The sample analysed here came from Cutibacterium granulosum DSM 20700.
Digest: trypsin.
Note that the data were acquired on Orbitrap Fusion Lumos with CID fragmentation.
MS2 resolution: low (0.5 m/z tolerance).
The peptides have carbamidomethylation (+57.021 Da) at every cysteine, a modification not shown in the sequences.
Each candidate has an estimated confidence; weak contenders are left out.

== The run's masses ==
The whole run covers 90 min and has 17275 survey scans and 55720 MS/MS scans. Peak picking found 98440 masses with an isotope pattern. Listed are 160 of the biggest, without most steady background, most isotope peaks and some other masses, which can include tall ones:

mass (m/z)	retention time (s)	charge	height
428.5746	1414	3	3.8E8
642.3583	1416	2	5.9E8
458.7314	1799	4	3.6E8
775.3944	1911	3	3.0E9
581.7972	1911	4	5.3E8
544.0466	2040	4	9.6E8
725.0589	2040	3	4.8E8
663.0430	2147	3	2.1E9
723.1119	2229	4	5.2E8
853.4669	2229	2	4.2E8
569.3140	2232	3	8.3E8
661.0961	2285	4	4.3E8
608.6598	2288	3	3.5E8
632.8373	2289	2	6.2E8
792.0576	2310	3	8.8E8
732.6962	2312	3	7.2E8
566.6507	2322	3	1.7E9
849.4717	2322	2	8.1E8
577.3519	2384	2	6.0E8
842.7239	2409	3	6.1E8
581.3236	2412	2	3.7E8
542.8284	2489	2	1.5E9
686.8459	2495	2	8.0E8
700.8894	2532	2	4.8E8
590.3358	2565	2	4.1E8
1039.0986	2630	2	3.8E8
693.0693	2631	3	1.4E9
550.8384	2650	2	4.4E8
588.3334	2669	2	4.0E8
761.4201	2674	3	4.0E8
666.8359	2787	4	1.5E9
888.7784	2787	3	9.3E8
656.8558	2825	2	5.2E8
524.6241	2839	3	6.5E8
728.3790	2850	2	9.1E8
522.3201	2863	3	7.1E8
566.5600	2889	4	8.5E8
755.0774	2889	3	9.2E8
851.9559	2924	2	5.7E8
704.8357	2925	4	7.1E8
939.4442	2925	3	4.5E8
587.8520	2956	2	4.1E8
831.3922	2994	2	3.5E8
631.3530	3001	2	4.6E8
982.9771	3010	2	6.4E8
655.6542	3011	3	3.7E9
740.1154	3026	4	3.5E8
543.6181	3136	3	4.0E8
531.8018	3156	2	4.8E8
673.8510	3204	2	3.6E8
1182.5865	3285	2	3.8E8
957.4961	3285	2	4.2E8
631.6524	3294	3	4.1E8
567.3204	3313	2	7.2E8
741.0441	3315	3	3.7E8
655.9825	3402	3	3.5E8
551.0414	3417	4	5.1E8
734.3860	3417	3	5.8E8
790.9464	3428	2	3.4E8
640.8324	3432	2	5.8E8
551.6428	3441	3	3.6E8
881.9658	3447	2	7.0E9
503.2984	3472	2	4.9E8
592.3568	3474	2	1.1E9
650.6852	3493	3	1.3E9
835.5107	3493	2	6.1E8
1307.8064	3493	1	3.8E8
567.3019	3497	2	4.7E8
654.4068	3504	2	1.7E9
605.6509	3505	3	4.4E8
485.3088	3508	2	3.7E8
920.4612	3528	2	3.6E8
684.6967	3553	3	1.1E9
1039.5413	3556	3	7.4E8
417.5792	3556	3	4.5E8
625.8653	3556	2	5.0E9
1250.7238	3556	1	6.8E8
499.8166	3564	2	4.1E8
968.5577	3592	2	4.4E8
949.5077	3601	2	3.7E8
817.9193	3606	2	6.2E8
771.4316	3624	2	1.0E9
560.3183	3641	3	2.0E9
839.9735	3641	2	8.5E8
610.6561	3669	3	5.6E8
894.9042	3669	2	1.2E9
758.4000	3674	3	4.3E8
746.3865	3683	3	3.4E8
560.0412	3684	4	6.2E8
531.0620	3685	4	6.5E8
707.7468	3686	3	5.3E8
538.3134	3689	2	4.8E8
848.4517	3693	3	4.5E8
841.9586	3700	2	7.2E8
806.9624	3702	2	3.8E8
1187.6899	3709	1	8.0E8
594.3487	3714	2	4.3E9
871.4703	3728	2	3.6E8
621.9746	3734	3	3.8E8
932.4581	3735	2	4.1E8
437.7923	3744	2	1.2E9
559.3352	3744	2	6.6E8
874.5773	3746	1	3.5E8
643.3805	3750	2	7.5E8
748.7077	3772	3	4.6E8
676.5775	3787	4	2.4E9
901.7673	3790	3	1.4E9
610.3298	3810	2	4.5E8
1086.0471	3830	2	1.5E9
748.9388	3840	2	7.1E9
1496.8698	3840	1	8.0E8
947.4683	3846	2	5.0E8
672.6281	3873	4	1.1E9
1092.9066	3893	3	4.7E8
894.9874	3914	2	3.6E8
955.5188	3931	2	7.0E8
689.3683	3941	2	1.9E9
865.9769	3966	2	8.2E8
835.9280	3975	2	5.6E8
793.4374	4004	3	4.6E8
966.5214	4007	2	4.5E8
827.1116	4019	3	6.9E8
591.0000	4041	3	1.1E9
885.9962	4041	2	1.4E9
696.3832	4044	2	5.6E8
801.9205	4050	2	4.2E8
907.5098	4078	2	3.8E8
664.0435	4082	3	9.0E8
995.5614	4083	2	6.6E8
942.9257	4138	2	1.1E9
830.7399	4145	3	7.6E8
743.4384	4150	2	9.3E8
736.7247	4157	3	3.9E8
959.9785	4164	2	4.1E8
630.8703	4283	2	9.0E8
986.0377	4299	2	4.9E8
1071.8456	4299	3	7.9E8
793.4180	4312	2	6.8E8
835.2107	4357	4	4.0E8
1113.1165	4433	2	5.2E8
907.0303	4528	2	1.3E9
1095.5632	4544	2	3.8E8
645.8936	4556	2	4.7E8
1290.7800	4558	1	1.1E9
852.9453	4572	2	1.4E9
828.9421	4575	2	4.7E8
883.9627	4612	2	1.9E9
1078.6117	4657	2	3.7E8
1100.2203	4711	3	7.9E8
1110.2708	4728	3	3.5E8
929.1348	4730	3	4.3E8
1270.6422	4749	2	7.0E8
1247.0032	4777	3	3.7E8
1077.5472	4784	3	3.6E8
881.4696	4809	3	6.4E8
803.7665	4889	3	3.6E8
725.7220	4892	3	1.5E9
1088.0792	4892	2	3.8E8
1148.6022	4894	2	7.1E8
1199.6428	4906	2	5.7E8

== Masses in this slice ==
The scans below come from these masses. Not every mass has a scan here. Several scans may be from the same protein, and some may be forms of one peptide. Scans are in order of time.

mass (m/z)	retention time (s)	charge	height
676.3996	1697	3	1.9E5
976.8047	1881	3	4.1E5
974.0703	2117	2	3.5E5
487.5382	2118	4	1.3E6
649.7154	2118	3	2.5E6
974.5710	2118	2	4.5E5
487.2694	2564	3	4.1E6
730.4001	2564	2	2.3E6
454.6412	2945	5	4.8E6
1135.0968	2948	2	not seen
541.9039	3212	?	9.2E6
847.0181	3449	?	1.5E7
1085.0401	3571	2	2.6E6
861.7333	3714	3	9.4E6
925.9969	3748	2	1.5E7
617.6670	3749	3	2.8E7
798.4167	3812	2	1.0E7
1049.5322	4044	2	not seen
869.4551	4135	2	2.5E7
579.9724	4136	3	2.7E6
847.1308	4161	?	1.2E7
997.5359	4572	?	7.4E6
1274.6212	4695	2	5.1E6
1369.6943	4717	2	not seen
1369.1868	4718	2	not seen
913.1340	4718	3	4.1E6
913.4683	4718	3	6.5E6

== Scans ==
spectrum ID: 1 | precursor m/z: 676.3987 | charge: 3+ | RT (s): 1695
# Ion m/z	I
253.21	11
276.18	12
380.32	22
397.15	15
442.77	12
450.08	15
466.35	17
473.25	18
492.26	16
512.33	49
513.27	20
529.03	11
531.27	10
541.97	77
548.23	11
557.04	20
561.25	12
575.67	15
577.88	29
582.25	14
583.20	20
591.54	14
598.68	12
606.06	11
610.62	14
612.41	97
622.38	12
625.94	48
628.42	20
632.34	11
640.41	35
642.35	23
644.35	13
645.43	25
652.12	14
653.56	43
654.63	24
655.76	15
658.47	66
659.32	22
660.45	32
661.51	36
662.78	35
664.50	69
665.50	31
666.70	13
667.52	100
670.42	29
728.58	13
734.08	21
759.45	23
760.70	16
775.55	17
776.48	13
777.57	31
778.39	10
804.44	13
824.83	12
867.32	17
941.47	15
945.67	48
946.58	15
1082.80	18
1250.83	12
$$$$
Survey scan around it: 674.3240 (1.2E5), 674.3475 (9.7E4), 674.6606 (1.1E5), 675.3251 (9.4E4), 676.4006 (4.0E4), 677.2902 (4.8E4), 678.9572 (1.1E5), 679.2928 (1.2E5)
Fragment annotation:
- 775.55: y7
- 1250.83: y12
- 625.94: y12²⁺
- 512.33: b4
- 640.41: b5 +K
- 777.57: b6 +H
- 658.47: y6-H2O
- 253.21: b2-NH3
- 759.45: b6-H2O
- 667.52: b12-H2O²⁺
- 473.25: y9²⁺ or b8²⁺
- 541.97: y10²⁺ or b9²⁺
- 945.67: y9 or b8
- 1082.80: y10 or b9
- 670.42: parent-H2O³⁺
- 513.27: b4+i
- 659.32: y6-H2O+i
- 778.39: b6+i
Candidates, best first:
1) LRIEKHPAHGLVLLSTDK: 90%
Protein: DNA 3'-5' helicase (L860_08380, A0A9X5LSM2)

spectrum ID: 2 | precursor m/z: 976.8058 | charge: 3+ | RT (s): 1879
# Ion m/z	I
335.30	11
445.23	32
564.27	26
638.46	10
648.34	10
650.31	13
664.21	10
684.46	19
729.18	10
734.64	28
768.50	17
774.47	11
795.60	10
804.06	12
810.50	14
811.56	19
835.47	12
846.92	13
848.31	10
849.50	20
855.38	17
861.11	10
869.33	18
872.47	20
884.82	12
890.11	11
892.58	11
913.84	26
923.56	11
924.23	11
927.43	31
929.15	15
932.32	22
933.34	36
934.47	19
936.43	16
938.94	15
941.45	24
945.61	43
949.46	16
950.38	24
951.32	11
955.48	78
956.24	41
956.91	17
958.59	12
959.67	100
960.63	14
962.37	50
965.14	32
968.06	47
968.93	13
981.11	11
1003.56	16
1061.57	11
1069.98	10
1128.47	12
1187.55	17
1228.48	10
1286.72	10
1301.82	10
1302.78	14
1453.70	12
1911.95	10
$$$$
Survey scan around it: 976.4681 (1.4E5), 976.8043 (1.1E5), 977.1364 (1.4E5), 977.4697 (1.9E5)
Fragment annotation:
- 811.56: y7
- 869.33: b15²⁺
- 933.34: b16²⁺ +Q
Candidates, best first:
1) AAWRIFAPLCHEVADQHDLHAEEGR: 30%
Protein: Trehalose 6-phosphate phosphatase (L860_05500, A0A9X5R1C3), if the peptide is right

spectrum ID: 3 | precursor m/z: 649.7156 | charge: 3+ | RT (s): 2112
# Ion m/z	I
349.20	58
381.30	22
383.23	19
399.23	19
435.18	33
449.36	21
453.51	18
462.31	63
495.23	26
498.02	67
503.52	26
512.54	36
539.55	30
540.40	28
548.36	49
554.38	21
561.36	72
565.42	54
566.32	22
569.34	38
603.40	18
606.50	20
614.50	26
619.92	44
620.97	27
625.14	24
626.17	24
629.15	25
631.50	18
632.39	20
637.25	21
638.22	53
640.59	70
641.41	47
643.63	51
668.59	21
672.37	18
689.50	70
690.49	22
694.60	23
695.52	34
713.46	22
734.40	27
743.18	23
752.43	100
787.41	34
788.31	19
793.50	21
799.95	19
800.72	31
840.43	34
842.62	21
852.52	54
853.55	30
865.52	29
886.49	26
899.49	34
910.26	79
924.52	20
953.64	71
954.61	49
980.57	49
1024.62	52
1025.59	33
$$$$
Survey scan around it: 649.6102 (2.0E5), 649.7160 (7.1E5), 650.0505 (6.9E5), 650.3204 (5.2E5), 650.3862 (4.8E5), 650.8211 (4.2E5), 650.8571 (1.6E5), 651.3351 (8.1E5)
Fragment annotation:
- 349.20: y3 +TTK
- 462.31: y4 +I
- 561.36: y5 +V
- 689.50: y6 +Q
- 852.52: y7 +Y
- 953.64: y8 +T
- 1024.62: y9 +A
- 569.34: y10²⁺ +I
- 619.92: y11²⁺ +T
- 910.26: y16²⁺
- 498.02: b9²⁺
- 548.36: b10²⁺ +T
- 799.95: b14²⁺
- 793.50: b7-NH3
- 453.51: b8-H2O²⁺
- 539.55: b10-H2O²⁺
- 690.49: y6+i
- 853.55: y7+i
- 954.61: y8+i
- 1025.59: y9+i
Candidates, best first:
1) KEVRPVTIATYQVITTK: 99%
Protein: DNA 3'-5' helicase (L860_08380, A0A9X5LSM2)

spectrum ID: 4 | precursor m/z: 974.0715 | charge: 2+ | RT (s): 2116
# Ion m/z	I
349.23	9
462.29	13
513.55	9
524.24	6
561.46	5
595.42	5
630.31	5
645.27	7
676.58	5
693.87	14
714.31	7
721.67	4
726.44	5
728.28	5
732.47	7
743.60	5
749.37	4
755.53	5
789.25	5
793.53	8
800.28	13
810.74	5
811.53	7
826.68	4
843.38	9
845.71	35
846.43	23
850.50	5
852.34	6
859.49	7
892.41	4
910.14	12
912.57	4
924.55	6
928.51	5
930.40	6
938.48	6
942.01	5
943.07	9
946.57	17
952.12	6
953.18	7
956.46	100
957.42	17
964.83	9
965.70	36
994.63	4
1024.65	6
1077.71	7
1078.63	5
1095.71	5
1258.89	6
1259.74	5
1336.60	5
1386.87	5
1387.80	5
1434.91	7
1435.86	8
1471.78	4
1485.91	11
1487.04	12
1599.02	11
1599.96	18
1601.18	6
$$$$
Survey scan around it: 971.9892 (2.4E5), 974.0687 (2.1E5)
Same neutral mass as scan 3, in a different charge state and at about the same time. Shared peaks include that scan's b14²⁺, y3, y4, y5, y9 and y16²⁺.
Fragment annotation:
- 349.23: y3 +TTK
- 462.29: y4 +I
- 561.46: y5 +V
- 1024.65: y9
- 1434.91: y13
- 845.71: y15²⁺ +VR
- 910.14: y16²⁺ +E
- 994.63: b9
- 1095.71: b10 +T
- 1258.89: b11 +Y
- 1386.87: b12 +Q
- 693.87: b12²⁺
- 1485.91: b13 +V
- 1599.02: b14 +I
- 800.28: b14²⁺
- 793.53: b7-NH3
- 1077.71: b10-H2O
- 964.83: parent-H2O²⁺
- 1259.74: b11+i
- 1387.80: b12+i
- 1435.86: y13+i
- 1487.04: b13+i
Candidates, best first:
1) KEVRPVTIATYQVITTK: 99%
Protein: DNA 3'-5' helicase (L860_08380, A0A9X5LSM2)

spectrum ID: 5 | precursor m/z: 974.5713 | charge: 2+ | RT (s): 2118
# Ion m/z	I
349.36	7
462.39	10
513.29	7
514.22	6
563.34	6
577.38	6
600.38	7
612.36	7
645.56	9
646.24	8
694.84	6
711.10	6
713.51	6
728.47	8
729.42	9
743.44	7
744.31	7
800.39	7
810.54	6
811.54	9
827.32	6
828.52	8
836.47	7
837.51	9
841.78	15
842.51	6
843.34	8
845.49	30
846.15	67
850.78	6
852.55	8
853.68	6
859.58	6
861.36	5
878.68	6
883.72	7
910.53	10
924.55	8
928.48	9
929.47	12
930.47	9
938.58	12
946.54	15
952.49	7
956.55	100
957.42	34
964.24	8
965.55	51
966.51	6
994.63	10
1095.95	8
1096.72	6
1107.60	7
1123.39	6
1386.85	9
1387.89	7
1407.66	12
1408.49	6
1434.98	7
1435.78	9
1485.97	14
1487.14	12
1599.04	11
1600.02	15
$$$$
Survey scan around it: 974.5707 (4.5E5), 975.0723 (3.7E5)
Fragment annotation:
- 349.36: y3 +TTK
- 462.39: y4 +I
- 852.55: y7 +YQV
- 1434.98: y13
- 845.49: y15²⁺ +VR
- 810.54: b7
- 994.63: b9 +IA
- 1386.85: b12 +TYQ
- 1485.97: b13 +V
- 1599.04: b14 +I
- 965.55: parent-H2O²⁺
- 1387.89: b12+i
- 1487.14: b13+i
Candidates, best first:
1) KEVRPVTIATYQVITTK at M+1: 98%
Protein: DNA 3'-5' helicase (L860_08380, A0A9X5LSM2)

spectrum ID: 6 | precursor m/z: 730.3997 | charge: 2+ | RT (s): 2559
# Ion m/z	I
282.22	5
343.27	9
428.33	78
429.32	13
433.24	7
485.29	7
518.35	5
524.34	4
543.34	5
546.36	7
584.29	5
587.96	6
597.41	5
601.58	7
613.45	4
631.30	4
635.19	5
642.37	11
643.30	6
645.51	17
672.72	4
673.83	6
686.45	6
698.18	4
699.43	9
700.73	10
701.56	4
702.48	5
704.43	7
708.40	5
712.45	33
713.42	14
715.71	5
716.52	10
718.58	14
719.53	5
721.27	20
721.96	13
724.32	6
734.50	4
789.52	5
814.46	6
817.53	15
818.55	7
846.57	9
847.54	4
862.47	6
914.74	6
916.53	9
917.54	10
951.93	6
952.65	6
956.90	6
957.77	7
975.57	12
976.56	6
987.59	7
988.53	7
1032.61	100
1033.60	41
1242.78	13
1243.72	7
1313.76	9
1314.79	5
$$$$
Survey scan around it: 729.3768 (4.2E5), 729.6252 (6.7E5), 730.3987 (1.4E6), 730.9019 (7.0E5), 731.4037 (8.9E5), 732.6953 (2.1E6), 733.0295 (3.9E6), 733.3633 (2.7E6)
Fragment annotation:
- 428.33: y4
- 543.34: y5 +D
- 699.43: y6 +R
- 846.57: y7 +F
- 975.57: y8 +E
- 645.51: y11²⁺ +SNI
- 485.29: b5
- 917.54: b8 +EFR
- 1032.61: b9 +D
- 1242.78: b11 +PI
- 1313.76: b12 +A
- 597.41: b6-NH3
- 721.27: parent-H2O²⁺
- 429.32: y4+i
- 847.54: y7+i
- 976.56: y8+i
- 1033.60: b9+i
- 1243.72: b11+i
- 1314.79: b12+i
Candidates, best first:
1) GISNIEFRDPIAK: 99%
Protein: Glycosyltransferase, group 1 family protein (H641_03727, U1GGB8)

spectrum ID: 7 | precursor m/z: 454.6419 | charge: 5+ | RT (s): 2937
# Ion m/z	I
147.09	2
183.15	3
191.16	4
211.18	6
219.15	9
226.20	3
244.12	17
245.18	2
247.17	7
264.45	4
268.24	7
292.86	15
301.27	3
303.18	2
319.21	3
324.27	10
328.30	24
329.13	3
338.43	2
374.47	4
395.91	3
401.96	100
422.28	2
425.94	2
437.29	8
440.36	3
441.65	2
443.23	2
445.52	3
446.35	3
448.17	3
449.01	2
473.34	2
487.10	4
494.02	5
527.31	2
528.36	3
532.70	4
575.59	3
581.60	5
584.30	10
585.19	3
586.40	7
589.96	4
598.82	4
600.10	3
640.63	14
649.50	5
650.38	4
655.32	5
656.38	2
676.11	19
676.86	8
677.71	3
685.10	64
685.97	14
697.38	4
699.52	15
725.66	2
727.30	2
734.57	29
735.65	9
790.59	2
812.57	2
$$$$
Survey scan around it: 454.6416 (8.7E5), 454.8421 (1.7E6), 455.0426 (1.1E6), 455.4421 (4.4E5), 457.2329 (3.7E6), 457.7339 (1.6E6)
Fragment annotation:
- 147.09: y1 +K
- 303.18: y3 +GV
- 440.36: y4 +H
- 527.31: y5 +S
- 584.30: y6 +G
- 292.86: y6²⁺
- 655.32: y7 +A
- 328.30: y7²⁺
- 401.96: y8²⁺ +F
- 685.10: b12²⁺
- 734.57: b13²⁺ +V
- 422.28: y4-H2O
- 585.19: y6+i
- 656.38: y7+i
Candidates, best first:
1) LREEFDIHGVTAVFAGSHGVK: 99%
Protein: Glycosyltransferase, group 1 family protein (H641_03727, U1GGB8)

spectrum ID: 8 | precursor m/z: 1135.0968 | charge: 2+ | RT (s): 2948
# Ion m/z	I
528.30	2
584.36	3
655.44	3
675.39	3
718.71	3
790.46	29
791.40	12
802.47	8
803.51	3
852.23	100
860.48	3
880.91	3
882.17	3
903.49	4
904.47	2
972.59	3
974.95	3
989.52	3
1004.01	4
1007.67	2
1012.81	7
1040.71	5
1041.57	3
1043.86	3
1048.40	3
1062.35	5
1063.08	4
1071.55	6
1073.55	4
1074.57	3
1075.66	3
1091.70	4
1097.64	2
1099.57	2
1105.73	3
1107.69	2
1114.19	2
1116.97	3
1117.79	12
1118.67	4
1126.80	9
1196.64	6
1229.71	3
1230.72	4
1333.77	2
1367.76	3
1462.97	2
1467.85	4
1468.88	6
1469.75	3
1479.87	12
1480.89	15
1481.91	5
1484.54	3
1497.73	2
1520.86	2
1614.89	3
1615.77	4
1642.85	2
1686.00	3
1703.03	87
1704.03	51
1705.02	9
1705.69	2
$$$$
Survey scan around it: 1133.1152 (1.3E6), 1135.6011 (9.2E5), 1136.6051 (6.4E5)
Fragment annotation:
- 584.36: y6
- 655.44: y7 +A
- 802.47: y8 +F
- 972.59: y10 +AV
- 1073.55: y11 +T
- 1229.71: y13 +GV
- 1479.87: y15 +IH
- 528.30: b4
- 675.39: b5 +F
- 790.46: b6 +D
- 903.49: b7 +I
- 1040.71: b8 +H
- 1097.64: b9 +G
- 1196.64: b10 +V
- 1467.85: b13 +TAV
- 1614.89: b14 +F
- 1686.00: b15 +A
- 791.40: b6+i
- 803.51: y8+i
- 904.47: b7+i
- 1041.57: b8+i
- 1615.77: b14+i
Candidates, best first:
1) LREEFDIHGVTAVFAGSHGVK: 99%
Protein: Glycosyltransferase, group 1 family protein (H641_03727, U1GGB8)

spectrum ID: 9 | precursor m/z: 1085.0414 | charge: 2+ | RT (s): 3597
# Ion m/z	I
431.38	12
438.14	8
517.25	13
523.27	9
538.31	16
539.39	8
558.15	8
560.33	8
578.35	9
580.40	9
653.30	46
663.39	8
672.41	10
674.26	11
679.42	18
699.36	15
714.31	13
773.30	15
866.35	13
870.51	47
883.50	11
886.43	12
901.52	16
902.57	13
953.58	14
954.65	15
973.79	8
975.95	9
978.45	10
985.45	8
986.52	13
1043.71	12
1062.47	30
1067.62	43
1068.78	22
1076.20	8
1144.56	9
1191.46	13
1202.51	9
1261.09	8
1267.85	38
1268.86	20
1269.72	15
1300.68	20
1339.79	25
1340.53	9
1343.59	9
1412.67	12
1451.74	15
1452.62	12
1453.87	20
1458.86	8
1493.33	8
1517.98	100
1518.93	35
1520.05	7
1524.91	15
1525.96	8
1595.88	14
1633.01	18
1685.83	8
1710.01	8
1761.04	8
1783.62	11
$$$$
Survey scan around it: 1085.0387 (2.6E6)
Fragment annotation: none made
Candidates, best first: no reliable match

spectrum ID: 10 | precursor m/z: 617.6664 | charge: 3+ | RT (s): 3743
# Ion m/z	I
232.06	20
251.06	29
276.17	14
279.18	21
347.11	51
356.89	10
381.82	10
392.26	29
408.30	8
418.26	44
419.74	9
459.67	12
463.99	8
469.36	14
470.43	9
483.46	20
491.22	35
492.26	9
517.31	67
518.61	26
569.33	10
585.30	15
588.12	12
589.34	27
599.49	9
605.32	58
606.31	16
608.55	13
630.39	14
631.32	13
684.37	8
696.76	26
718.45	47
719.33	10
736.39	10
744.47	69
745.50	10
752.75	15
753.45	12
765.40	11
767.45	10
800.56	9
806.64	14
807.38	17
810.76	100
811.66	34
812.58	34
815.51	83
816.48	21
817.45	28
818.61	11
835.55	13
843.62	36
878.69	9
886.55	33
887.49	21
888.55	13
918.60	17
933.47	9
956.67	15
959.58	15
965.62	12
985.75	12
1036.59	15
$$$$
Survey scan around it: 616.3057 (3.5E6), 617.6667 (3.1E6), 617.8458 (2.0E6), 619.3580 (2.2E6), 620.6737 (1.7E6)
Fragment annotation:
- 605.32: y5
- 718.45: y6 +I
- 815.51: y7 +P
- 886.55: y8 +A
- 985.75: y9 +V
- 696.76: y13²⁺
- 753.45: y14²⁺ +I
- 810.76: y15²⁺ +D
- 232.06: b2 +AC
- 347.11: b3 +D
- 517.31: b5 +IG
- 630.39: b6 +L
- 767.45: b7 +H
- 483.46: b9²⁺ +VV
- 1036.59: b10 +A
- 392.26: y3-NH3
- 408.30: y7²⁺ or y11³⁺
- 606.31: y5+i
- 719.33: y6+i
- 816.48: y7+i
- 887.49: y8+i
Candidates, best first:
1) ACDIGLHVVAPIPVFDK: 99%
Protein: Glycosyltransferase, group 1 family protein (H641_03727, U1GGB8)

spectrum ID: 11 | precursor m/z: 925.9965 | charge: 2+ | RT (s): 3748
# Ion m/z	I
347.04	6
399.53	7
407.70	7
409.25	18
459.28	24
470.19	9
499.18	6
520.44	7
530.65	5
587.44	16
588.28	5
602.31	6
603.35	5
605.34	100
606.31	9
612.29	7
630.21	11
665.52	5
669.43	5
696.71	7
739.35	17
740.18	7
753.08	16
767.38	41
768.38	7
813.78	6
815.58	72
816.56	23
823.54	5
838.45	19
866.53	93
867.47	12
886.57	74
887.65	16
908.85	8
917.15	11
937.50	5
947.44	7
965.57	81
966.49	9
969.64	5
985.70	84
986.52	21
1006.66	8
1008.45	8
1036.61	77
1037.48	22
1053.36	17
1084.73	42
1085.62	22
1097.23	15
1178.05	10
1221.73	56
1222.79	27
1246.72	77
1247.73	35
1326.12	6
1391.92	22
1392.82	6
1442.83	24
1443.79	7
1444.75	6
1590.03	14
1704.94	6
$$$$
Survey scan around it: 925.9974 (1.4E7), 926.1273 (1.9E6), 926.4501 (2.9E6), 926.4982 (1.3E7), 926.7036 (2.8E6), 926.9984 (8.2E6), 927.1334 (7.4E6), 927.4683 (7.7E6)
Same neutral mass as scan 10, at another charge and at about the same time. Recurring here: that scan's b7, b10, y5, y7, y8, y9, y13²⁺ and y14²⁺.
Fragment annotation:
- 409.25: y3 +FDK
- 605.34: y5 +PV
- 815.58: y7 +PI
- 886.57: y8 +A
- 985.70: y9 +V
- 1084.73: y10 +V
- 1221.73: y11 +H
- 1391.92: y13 +GL
- 696.71: y13²⁺
- 753.08: y14²⁺ +I
- 347.04: b3 +ACD
- 630.21: b6 +IGL
- 767.38: b7 +H
- 866.53: b8 +V
- 965.57: b9 +V
- 1036.61: b10 +A
- 1246.72: b12 +PI
- 1442.83: b14 +PV
- 1590.03: b15 +F
- 1704.94: b16 +D
- 587.44: y5-H2O
- 499.18: b5-H2O
- 612.29: b6-H2O
- 947.44: b9-H2O
- 602.31: a6
- 739.35: a7
- 838.45: a8
- 937.50: a9
- 917.15: parent-H2O²⁺
- 606.31: y5+i
- 768.38: b7+i
- 816.56: y7+i
- 867.47: b8+i
- 887.65: y8+i
- 966.49: b9+i
- 986.52: y9+i
- 1037.48: b10+i
- 1085.62: y10+i
- 1222.79: y11+i
- 1247.73: b12+i
- 1392.82: y13+i
- 1443.79: b14+i
Candidates, best first:
1) ACDIGLHVVAPIPVFDK: 99%
Protein: Glycosyltransferase, group 1 family protein (H641_03727, U1GGB8)

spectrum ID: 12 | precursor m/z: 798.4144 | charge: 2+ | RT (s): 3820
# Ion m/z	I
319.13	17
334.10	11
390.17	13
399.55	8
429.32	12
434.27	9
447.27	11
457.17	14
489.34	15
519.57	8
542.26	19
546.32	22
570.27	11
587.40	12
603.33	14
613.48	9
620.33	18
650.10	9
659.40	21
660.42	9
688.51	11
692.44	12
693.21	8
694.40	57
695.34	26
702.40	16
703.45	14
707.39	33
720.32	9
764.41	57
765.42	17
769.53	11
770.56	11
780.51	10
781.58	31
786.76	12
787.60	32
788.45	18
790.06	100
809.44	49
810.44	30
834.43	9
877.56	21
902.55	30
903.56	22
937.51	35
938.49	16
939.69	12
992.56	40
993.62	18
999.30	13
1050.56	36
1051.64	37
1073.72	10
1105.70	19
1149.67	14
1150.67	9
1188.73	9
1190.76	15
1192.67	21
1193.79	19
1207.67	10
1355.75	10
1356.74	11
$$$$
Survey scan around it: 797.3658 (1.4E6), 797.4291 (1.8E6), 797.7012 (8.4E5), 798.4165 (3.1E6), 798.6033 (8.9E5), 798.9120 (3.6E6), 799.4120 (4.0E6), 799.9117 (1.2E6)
Fragment annotation:
- 434.27: y3 +MQR
- 694.40: y5 +PY
- 809.44: y6 +D
- 937.51: y7 +Q
- 1050.56: y8 +L
- 1149.67: y9 +V
- 692.44: y11²⁺ +SF
- 447.27: b4
- 546.32: b5 +V
- 659.40: b6 +L
- 787.60: b7 +Q
- 902.55: b8 +D
- 429.32: b4-H2O
- 769.53: b7-H2O
- 770.56: b7-NH3
- 660.42: b6+i
- 695.34: y5+i
- 788.45: b7+i
- 810.44: y6+i
- 903.56: b8+i
- 938.49: y7+i
- 1150.67: y9+i
Candidates, best first:
1) LVSFVLQDPYMQR: 99%
Protein: Iron ABC transporter ATP-binding protein (L860_11185, A0A9X5LT35)

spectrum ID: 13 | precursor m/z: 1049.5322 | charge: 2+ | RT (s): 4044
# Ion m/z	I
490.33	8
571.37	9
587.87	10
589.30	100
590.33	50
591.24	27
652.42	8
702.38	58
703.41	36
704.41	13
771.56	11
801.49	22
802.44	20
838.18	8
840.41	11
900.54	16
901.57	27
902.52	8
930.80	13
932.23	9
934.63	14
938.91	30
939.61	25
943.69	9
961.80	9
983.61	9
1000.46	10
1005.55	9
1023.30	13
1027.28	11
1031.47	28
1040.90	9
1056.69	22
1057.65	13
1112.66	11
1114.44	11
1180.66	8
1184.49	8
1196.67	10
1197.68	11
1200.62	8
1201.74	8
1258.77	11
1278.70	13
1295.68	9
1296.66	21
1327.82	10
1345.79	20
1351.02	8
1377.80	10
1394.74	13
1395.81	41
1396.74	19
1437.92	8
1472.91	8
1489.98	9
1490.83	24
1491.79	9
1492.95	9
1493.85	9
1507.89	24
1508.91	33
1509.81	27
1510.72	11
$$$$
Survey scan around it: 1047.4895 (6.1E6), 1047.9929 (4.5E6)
Fragment annotation:
- 589.30: y6
- 702.38: y7 +L
- 801.49: y8 +V
- 900.54: y9 +V
- 1056.69: y11 +GV
- 1200.62: y13 +GS
- 1491.79: y16 +FSG
- 1196.67: b13
- 1295.68: b14 +V
- 1394.74: b15 +V
- 1507.89: b16 +L
- 571.37: y6-H2O
- 590.33: y6+i
- 1057.65: y11+i
- 1492.95: y16+i
Candidates, best first:
1) LAADSFFSGGSGVVVLPCGAGK at M+2: 90%
Protein: DNA 3'-5' helicase (L860_08380, A0A9X5LSM2)

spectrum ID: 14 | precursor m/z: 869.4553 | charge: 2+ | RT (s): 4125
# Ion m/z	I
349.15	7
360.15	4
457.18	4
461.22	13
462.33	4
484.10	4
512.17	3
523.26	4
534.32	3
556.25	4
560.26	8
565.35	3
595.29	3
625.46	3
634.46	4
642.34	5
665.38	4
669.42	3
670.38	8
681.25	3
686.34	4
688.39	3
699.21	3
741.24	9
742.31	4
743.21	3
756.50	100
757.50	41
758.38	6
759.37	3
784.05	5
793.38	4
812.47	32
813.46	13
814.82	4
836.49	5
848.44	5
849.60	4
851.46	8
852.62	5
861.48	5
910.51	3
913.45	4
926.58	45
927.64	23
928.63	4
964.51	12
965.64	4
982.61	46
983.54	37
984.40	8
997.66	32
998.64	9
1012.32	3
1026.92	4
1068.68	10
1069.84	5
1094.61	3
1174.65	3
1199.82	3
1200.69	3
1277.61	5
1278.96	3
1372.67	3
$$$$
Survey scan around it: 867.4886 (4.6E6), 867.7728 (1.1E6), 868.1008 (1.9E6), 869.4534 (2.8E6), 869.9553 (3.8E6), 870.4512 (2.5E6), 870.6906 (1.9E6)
Fragment annotation:
- 360.15: y3 +NAR
- 461.22: y4 +T
- 560.26: y5 +V
- 756.50: y7 +PV
- 926.58: y9 +GL
- 997.66: y10 +A
- 1068.68: y11 +A
- 1199.82: y12 +M
- 670.38: b5
- 741.24: b6 +A
- 812.47: b7 +A
- 982.61: b9 +GL
- 1277.61: b12 +PVV
- 851.46: b8-H2O
- 964.51: b9-H2O
- 462.33: y4+i
- 742.31: b6+i
- 757.50: y7+i
- 813.46: b7+i
- 927.64: y9+i
- 965.64: b9-H2O+i
- 998.64: y10+i
- 1069.84: y11+i
Candidates, best first:
1) LFDYMAAGLPVVTNAR: 99%
Protein: Glycosyltransferase, group 1 family protein (H641_03727, U1GGB8)

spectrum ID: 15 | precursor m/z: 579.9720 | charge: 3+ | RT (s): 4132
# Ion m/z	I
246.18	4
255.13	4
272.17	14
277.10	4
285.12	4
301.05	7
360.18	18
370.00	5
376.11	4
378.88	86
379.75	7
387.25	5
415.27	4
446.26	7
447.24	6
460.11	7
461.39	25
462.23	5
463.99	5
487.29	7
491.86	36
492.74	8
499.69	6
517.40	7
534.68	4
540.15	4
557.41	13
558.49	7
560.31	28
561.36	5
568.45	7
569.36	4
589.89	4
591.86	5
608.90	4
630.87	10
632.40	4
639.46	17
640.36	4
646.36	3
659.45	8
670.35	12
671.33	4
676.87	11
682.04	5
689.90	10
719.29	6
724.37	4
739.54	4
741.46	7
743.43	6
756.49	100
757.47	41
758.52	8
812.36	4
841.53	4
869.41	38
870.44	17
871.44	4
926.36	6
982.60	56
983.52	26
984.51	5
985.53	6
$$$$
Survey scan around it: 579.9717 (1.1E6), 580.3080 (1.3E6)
The same neutral mass as scan 14, in a different charge state and at about the same time. Recurring here: scan 14's b5, b6, b7, b9, y3, y4, y5 and y7.
Fragment annotation:
- 246.18: y2 +AR
- 360.18: y3 +N
- 461.39: y4 +T
- 560.31: y5 +V
- 659.45: y6 +V
- 756.49: y7 +P
- 378.88: y7²⁺
- 463.99: y9²⁺ +GL
- 682.04: y13²⁺
- 376.11: b3 +LFD
- 670.35: b5 +YM
- 741.46: b6 +A
- 812.36: b7 +A
- 982.60: b9 +GL
- 491.86: b9²⁺
- 639.46: b12²⁺ +PVV
- 689.90: b13²⁺ +T
- 869.41: b8 or y8
- 462.23: y4+i
- 561.36: y5+i
- 671.33: b5+i
- 757.47: y7+i
- 983.52: b9+i
Candidates, best first:
1) LFDYMAAGLPVVTNAR: 99%
Protein: Glycosyltransferase, group 1 family protein (H641_03727, U1GGB8)

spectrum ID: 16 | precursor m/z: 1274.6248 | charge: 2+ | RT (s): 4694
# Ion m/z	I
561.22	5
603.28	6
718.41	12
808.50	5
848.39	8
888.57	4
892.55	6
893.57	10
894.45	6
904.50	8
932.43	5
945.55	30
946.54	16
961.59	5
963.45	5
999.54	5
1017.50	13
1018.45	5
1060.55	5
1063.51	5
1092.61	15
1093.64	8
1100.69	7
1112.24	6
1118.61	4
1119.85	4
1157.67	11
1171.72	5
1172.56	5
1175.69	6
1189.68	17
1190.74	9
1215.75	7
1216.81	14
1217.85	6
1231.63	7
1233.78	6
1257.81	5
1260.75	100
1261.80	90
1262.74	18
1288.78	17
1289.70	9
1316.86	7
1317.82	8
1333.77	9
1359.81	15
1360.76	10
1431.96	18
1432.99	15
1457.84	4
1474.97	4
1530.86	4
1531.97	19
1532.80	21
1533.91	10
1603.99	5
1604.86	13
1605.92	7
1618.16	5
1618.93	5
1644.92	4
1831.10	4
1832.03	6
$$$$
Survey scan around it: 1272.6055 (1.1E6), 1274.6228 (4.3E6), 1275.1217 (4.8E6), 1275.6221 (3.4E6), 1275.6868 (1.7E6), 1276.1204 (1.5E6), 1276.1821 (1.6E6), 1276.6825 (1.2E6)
Fragment annotation:
- 603.28: y4
- 718.41: y5 +D
- 888.57: y7 +AV
- 945.55: y8 +G
- 1092.61: y9 +F
- 1260.75: y11 +PA
- 1359.81: y12 +V
- 1474.97: y13 +D
- 1531.97: y14 +G
- 1644.92: y15 +L
- 1112.24: y20²⁺
- 904.50: b8
- 1017.50: b9 +L
- 1189.68: b11 +GD
- 1288.78: b12 +V
- 1603.99: b15 +PAF
- 1831.10: b18 +GAV
- 1457.84: y13-NH3
- 999.54: b9-H2O
- 1171.72: b11-H2O
- 1172.56: b11-NH3
- 946.54: y8+i
- 1018.45: b9+i
- 1093.64: y9+i
- 1190.74: b11+i
- 1261.80: y11+i
- 1289.70: b12+i
- 1360.76: y12+i
- 1532.80: y14+i
- 1832.03: b18+i
Candidates, best first:
1) IIVMCGDDLGDVPAFGAVDEWIR: 90%
Protein: Trehalose 6-phosphate phosphatase (L860_05500, A0A9X5R1C3)

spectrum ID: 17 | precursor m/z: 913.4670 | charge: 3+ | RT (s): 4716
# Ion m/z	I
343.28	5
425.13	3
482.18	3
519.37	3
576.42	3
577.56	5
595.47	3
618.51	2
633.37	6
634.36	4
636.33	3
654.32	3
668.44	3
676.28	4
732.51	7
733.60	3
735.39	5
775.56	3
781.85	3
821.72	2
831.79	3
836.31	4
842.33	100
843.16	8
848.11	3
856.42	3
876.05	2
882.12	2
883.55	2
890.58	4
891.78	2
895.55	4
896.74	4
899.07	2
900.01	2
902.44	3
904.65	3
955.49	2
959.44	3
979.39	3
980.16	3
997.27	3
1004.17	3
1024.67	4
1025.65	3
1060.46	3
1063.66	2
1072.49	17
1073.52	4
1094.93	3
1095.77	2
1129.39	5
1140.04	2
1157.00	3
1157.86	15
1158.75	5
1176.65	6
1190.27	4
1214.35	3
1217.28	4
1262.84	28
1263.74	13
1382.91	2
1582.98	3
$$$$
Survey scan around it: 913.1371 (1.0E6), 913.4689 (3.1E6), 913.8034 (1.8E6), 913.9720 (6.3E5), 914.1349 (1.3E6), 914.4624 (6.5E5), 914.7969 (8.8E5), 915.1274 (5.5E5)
Fragment annotation:
- 633.37: y5
- 732.51: y6 +V
- 1072.49: y19²⁺
- 1129.39: y20²⁺ +L
- 1157.86: y21²⁺ +G
- 1214.35: y22²⁺ +L
- 1262.84: y23²⁺ +P
- 842.33: y23³⁺
- 595.47: b6
- 896.74: b8 +WN[Deamidated]
- 890.58: b17²⁺
- 1004.17: b19²⁺ +QV
- 1217.28: b23²⁺
- 733.60: y6+i
Candidates, best first:
1) LTPLGLWN[Deamidated]AMATGHDAEQVVDVLMR: 25%
2) LTPLGLWNAMATGHDAEQ[Deamidated]VVDVLMR: 15%
The doubt is over which residue is modified.
Protein: DNA 3'-5' helicase (L860_08380, A0A9X5LSM2), if the peptide is right

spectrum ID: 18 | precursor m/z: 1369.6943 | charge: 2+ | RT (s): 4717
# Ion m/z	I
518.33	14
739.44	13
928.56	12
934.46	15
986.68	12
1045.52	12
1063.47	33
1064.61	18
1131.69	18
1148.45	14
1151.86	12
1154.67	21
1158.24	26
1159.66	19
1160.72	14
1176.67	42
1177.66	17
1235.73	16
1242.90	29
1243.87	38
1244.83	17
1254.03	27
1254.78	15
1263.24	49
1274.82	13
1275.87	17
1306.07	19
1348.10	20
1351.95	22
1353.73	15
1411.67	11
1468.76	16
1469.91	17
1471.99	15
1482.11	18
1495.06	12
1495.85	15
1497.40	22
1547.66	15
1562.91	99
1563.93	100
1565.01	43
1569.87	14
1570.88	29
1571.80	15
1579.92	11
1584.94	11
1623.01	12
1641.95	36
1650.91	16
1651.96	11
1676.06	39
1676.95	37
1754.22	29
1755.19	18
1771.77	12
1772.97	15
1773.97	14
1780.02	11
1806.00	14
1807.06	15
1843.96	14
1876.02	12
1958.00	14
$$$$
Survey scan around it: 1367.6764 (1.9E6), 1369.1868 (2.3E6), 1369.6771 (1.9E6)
Fragment annotation:
- 518.33: y4
- 1159.66: y10
- 1274.82: y11 +D
- 1411.67: y12 +H
- 1468.76: y13 +G
- 1569.87: y14 +T
- 1771.77: y16 +MA
- 1958.00: y18 +N[Deamidated]A
- 1579.92: b15
- 1650.91: b16 +A
- 1780.02: b17 +E
- 1063.47: y19-H2O²⁺
- 1160.72: y10+i
- 1469.91: y13+i
- 1651.96: b16+i
- 1772.97: y16+i
Candidates, best first:
1) LTPLGLWN[Deamidated]AMATGHDAEQVVDVLMR: 25%
Protein: DNA 3'-5' helicase (L860_08380, A0A9X5LSM2), if the peptide is right

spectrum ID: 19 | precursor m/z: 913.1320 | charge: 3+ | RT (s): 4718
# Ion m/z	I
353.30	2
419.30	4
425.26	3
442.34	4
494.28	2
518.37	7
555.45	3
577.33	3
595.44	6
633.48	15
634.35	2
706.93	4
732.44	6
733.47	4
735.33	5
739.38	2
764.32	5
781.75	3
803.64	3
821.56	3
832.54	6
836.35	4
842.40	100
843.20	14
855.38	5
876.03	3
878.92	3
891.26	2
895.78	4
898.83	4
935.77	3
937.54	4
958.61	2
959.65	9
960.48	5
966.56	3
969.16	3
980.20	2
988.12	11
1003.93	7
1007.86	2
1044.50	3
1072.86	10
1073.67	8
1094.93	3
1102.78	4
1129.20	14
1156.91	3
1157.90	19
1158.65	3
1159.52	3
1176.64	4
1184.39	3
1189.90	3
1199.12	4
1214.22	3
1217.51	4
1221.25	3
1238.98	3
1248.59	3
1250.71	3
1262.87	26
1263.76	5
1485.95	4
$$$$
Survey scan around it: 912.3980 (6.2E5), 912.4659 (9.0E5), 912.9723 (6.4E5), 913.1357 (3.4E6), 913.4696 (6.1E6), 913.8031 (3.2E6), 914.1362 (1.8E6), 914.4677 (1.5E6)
Fragment annotation:
- 419.30: y3 +LMR
- 518.37: y4 +V
- 633.48: y5 +D
- 959.65: y8 +QVV
- 425.26: b4
- 595.44: b6 +GL
- 966.56: b9 +WNA
- 634.35: y5+i
- 960.48: y8+i
Candidates, best first:
1) LTPLGLWNAMATGHDAEQVVDVLMR: 99%
Protein: DNA 3'-5' helicase (L860_08380, A0A9X5LSM2)

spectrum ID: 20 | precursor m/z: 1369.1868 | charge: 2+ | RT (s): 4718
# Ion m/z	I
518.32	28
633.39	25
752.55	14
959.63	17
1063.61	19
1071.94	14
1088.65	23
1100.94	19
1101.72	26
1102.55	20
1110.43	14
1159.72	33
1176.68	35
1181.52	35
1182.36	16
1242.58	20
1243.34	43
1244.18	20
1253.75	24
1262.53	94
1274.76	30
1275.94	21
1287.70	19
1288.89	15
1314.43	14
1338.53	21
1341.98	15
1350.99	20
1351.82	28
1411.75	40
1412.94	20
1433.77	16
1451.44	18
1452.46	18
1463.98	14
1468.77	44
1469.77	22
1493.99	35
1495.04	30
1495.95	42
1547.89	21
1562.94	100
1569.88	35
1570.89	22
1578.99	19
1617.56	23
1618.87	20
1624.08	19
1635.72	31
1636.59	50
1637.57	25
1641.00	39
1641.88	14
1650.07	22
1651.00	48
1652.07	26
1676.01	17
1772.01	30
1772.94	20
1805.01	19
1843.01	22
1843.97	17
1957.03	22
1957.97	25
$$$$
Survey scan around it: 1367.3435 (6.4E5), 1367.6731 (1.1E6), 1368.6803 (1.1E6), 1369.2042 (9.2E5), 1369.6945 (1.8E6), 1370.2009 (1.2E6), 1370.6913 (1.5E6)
The same neutral mass as scan 19, in a different charge state and at about the same time. Shared peaks include that scan's y4, y5 and y8.
Fragment annotation:
- 518.32: y4
- 633.39: y5 +D
- 959.63: y8 +QVV
- 1088.65: y9 +E
- 1159.72: y10 +A
- 1274.76: y11 +D
- 1411.75: y12 +H
- 1468.77: y13 +G
- 1569.88: y14 +T
- 1641.00: y15 +A
- 1772.01: y16 +M
- 1843.01: y17 +A
- 1957.03: y18 +N
- 1262.53: y23²⁺
- 1463.98: b14
- 1578.99: b15 +D
- 1275.94: y11+i
- 1412.94: y12+i
- 1469.77: y13+i
- 1570.89: y14+i
- 1641.88: y15+i
- 1772.94: y16+i
- 1843.97: y17+i
- 1957.97: y18+i
Candidates, best first:
1) LTPLGLWNAMATGHDAEQVVDVLMR: 90%
Protein: DNA 3'-5' helicase (L860_08380, A0A9X5LSM2)

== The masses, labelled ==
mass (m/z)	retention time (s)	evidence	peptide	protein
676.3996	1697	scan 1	LRIEKHPAHGLVLLSTDK	DNA 3'-5' helicase (A0A9X5LSM2)
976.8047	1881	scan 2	AAWRIFAPLCHEVADQHDLHAEEGR (only a guess)	Trehalose 6-phosphate phosphatase (A0A9X5R1C3), if the peptide is right
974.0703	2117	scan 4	KEVRPVTIATYQVITTK	DNA 3'-5' helicase (A0A9X5LSM2)
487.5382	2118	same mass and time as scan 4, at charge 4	KEVRPVTIATYQVITTK	DNA 3'-5' helicase (A0A9X5LSM2)
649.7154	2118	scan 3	KEVRPVTIATYQVITTK	DNA 3'-5' helicase (A0A9X5LSM2)
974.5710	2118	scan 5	KEVRPVTIATYQVITTK at M+1	DNA 3'-5' helicase (A0A9X5LSM2)
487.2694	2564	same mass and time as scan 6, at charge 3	GISNIEFRDPIAK	Glycosyltransferase, group 1 family protein (U1GGB8)
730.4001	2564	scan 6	GISNIEFRDPIAK	Glycosyltransferase, group 1 family protein (U1GGB8)
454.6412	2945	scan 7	LREEFDIHGVTAVFAGSHGVK	Glycosyltransferase, group 1 family protein (U1GGB8)
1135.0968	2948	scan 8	LREEFDIHGVTAVFAGSHGVK	Glycosyltransferase, group 1 family protein (U1GGB8)
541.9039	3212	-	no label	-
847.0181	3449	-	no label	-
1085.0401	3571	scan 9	no label	-
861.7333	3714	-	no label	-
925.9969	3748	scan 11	ACDIGLHVVAPIPVFDK	Glycosyltransferase, group 1 family protein (U1GGB8)
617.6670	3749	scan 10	ACDIGLHVVAPIPVFDK	Glycosyltransferase, group 1 family protein (U1GGB8)
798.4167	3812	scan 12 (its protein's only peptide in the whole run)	LVSFVLQDPYMQR	Iron ABC transporter ATP-binding protein (A0A9X5LT35) (rests on one peptide)
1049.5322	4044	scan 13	LAADSFFSGGSGVVVLPCGAGK at M+2	DNA 3'-5' helicase (A0A9X5LSM2)
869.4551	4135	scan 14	LFDYMAAGLPVVTNAR	Glycosyltransferase, group 1 family protein (U1GGB8)
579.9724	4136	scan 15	LFDYMAAGLPVVTNAR	Glycosyltransferase, group 1 family protein (U1GGB8)
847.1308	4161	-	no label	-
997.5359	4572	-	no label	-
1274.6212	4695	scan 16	IIVMCGDDLGDVPAFGAVDEWIR	Trehalose 6-phosphate phosphatase (A0A9X5R1C3)
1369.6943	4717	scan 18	LTPLGLWN[Deamidated]AMATGHDAEQVVDVLMR (only a guess)	DNA 3'-5' helicase (A0A9X5LSM2), if the peptide is right
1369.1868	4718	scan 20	LTPLGLWNAMATGHDAEQVVDVLMR	DNA 3'-5' helicase (A0A9X5LSM2)
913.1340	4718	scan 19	LTPLGLWNAMATGHDAEQVVDVLMR	DNA 3'-5' helicase (A0A9X5LSM2)
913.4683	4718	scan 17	LTPLGLWN[Deamidated]AMATGHDAEQVVDVLMR (only a guess)	DNA 3'-5' helicase (A0A9X5LSM2), if the peptide is right

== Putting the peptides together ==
- Scans 1, 3, 4, 5, 13, 19 and 20: 4 peptides of DNA 3'-5' helicase (L860_08380, A0A9X5LSM2). These scans cover residues 50-74, 98-115, 190-211 and 262-278 of its 552 residues. Scans 17 and 18 may belong here too.
- Scans 6, 7, 8, 10, 11, 14 and 15: 4 peptides of Glycosyltransferase, group 1 family protein (H641_03727, U1GGB8). These scans cover residues 614-634, 672-684, 693-709 and 716-731 of its 854 residues.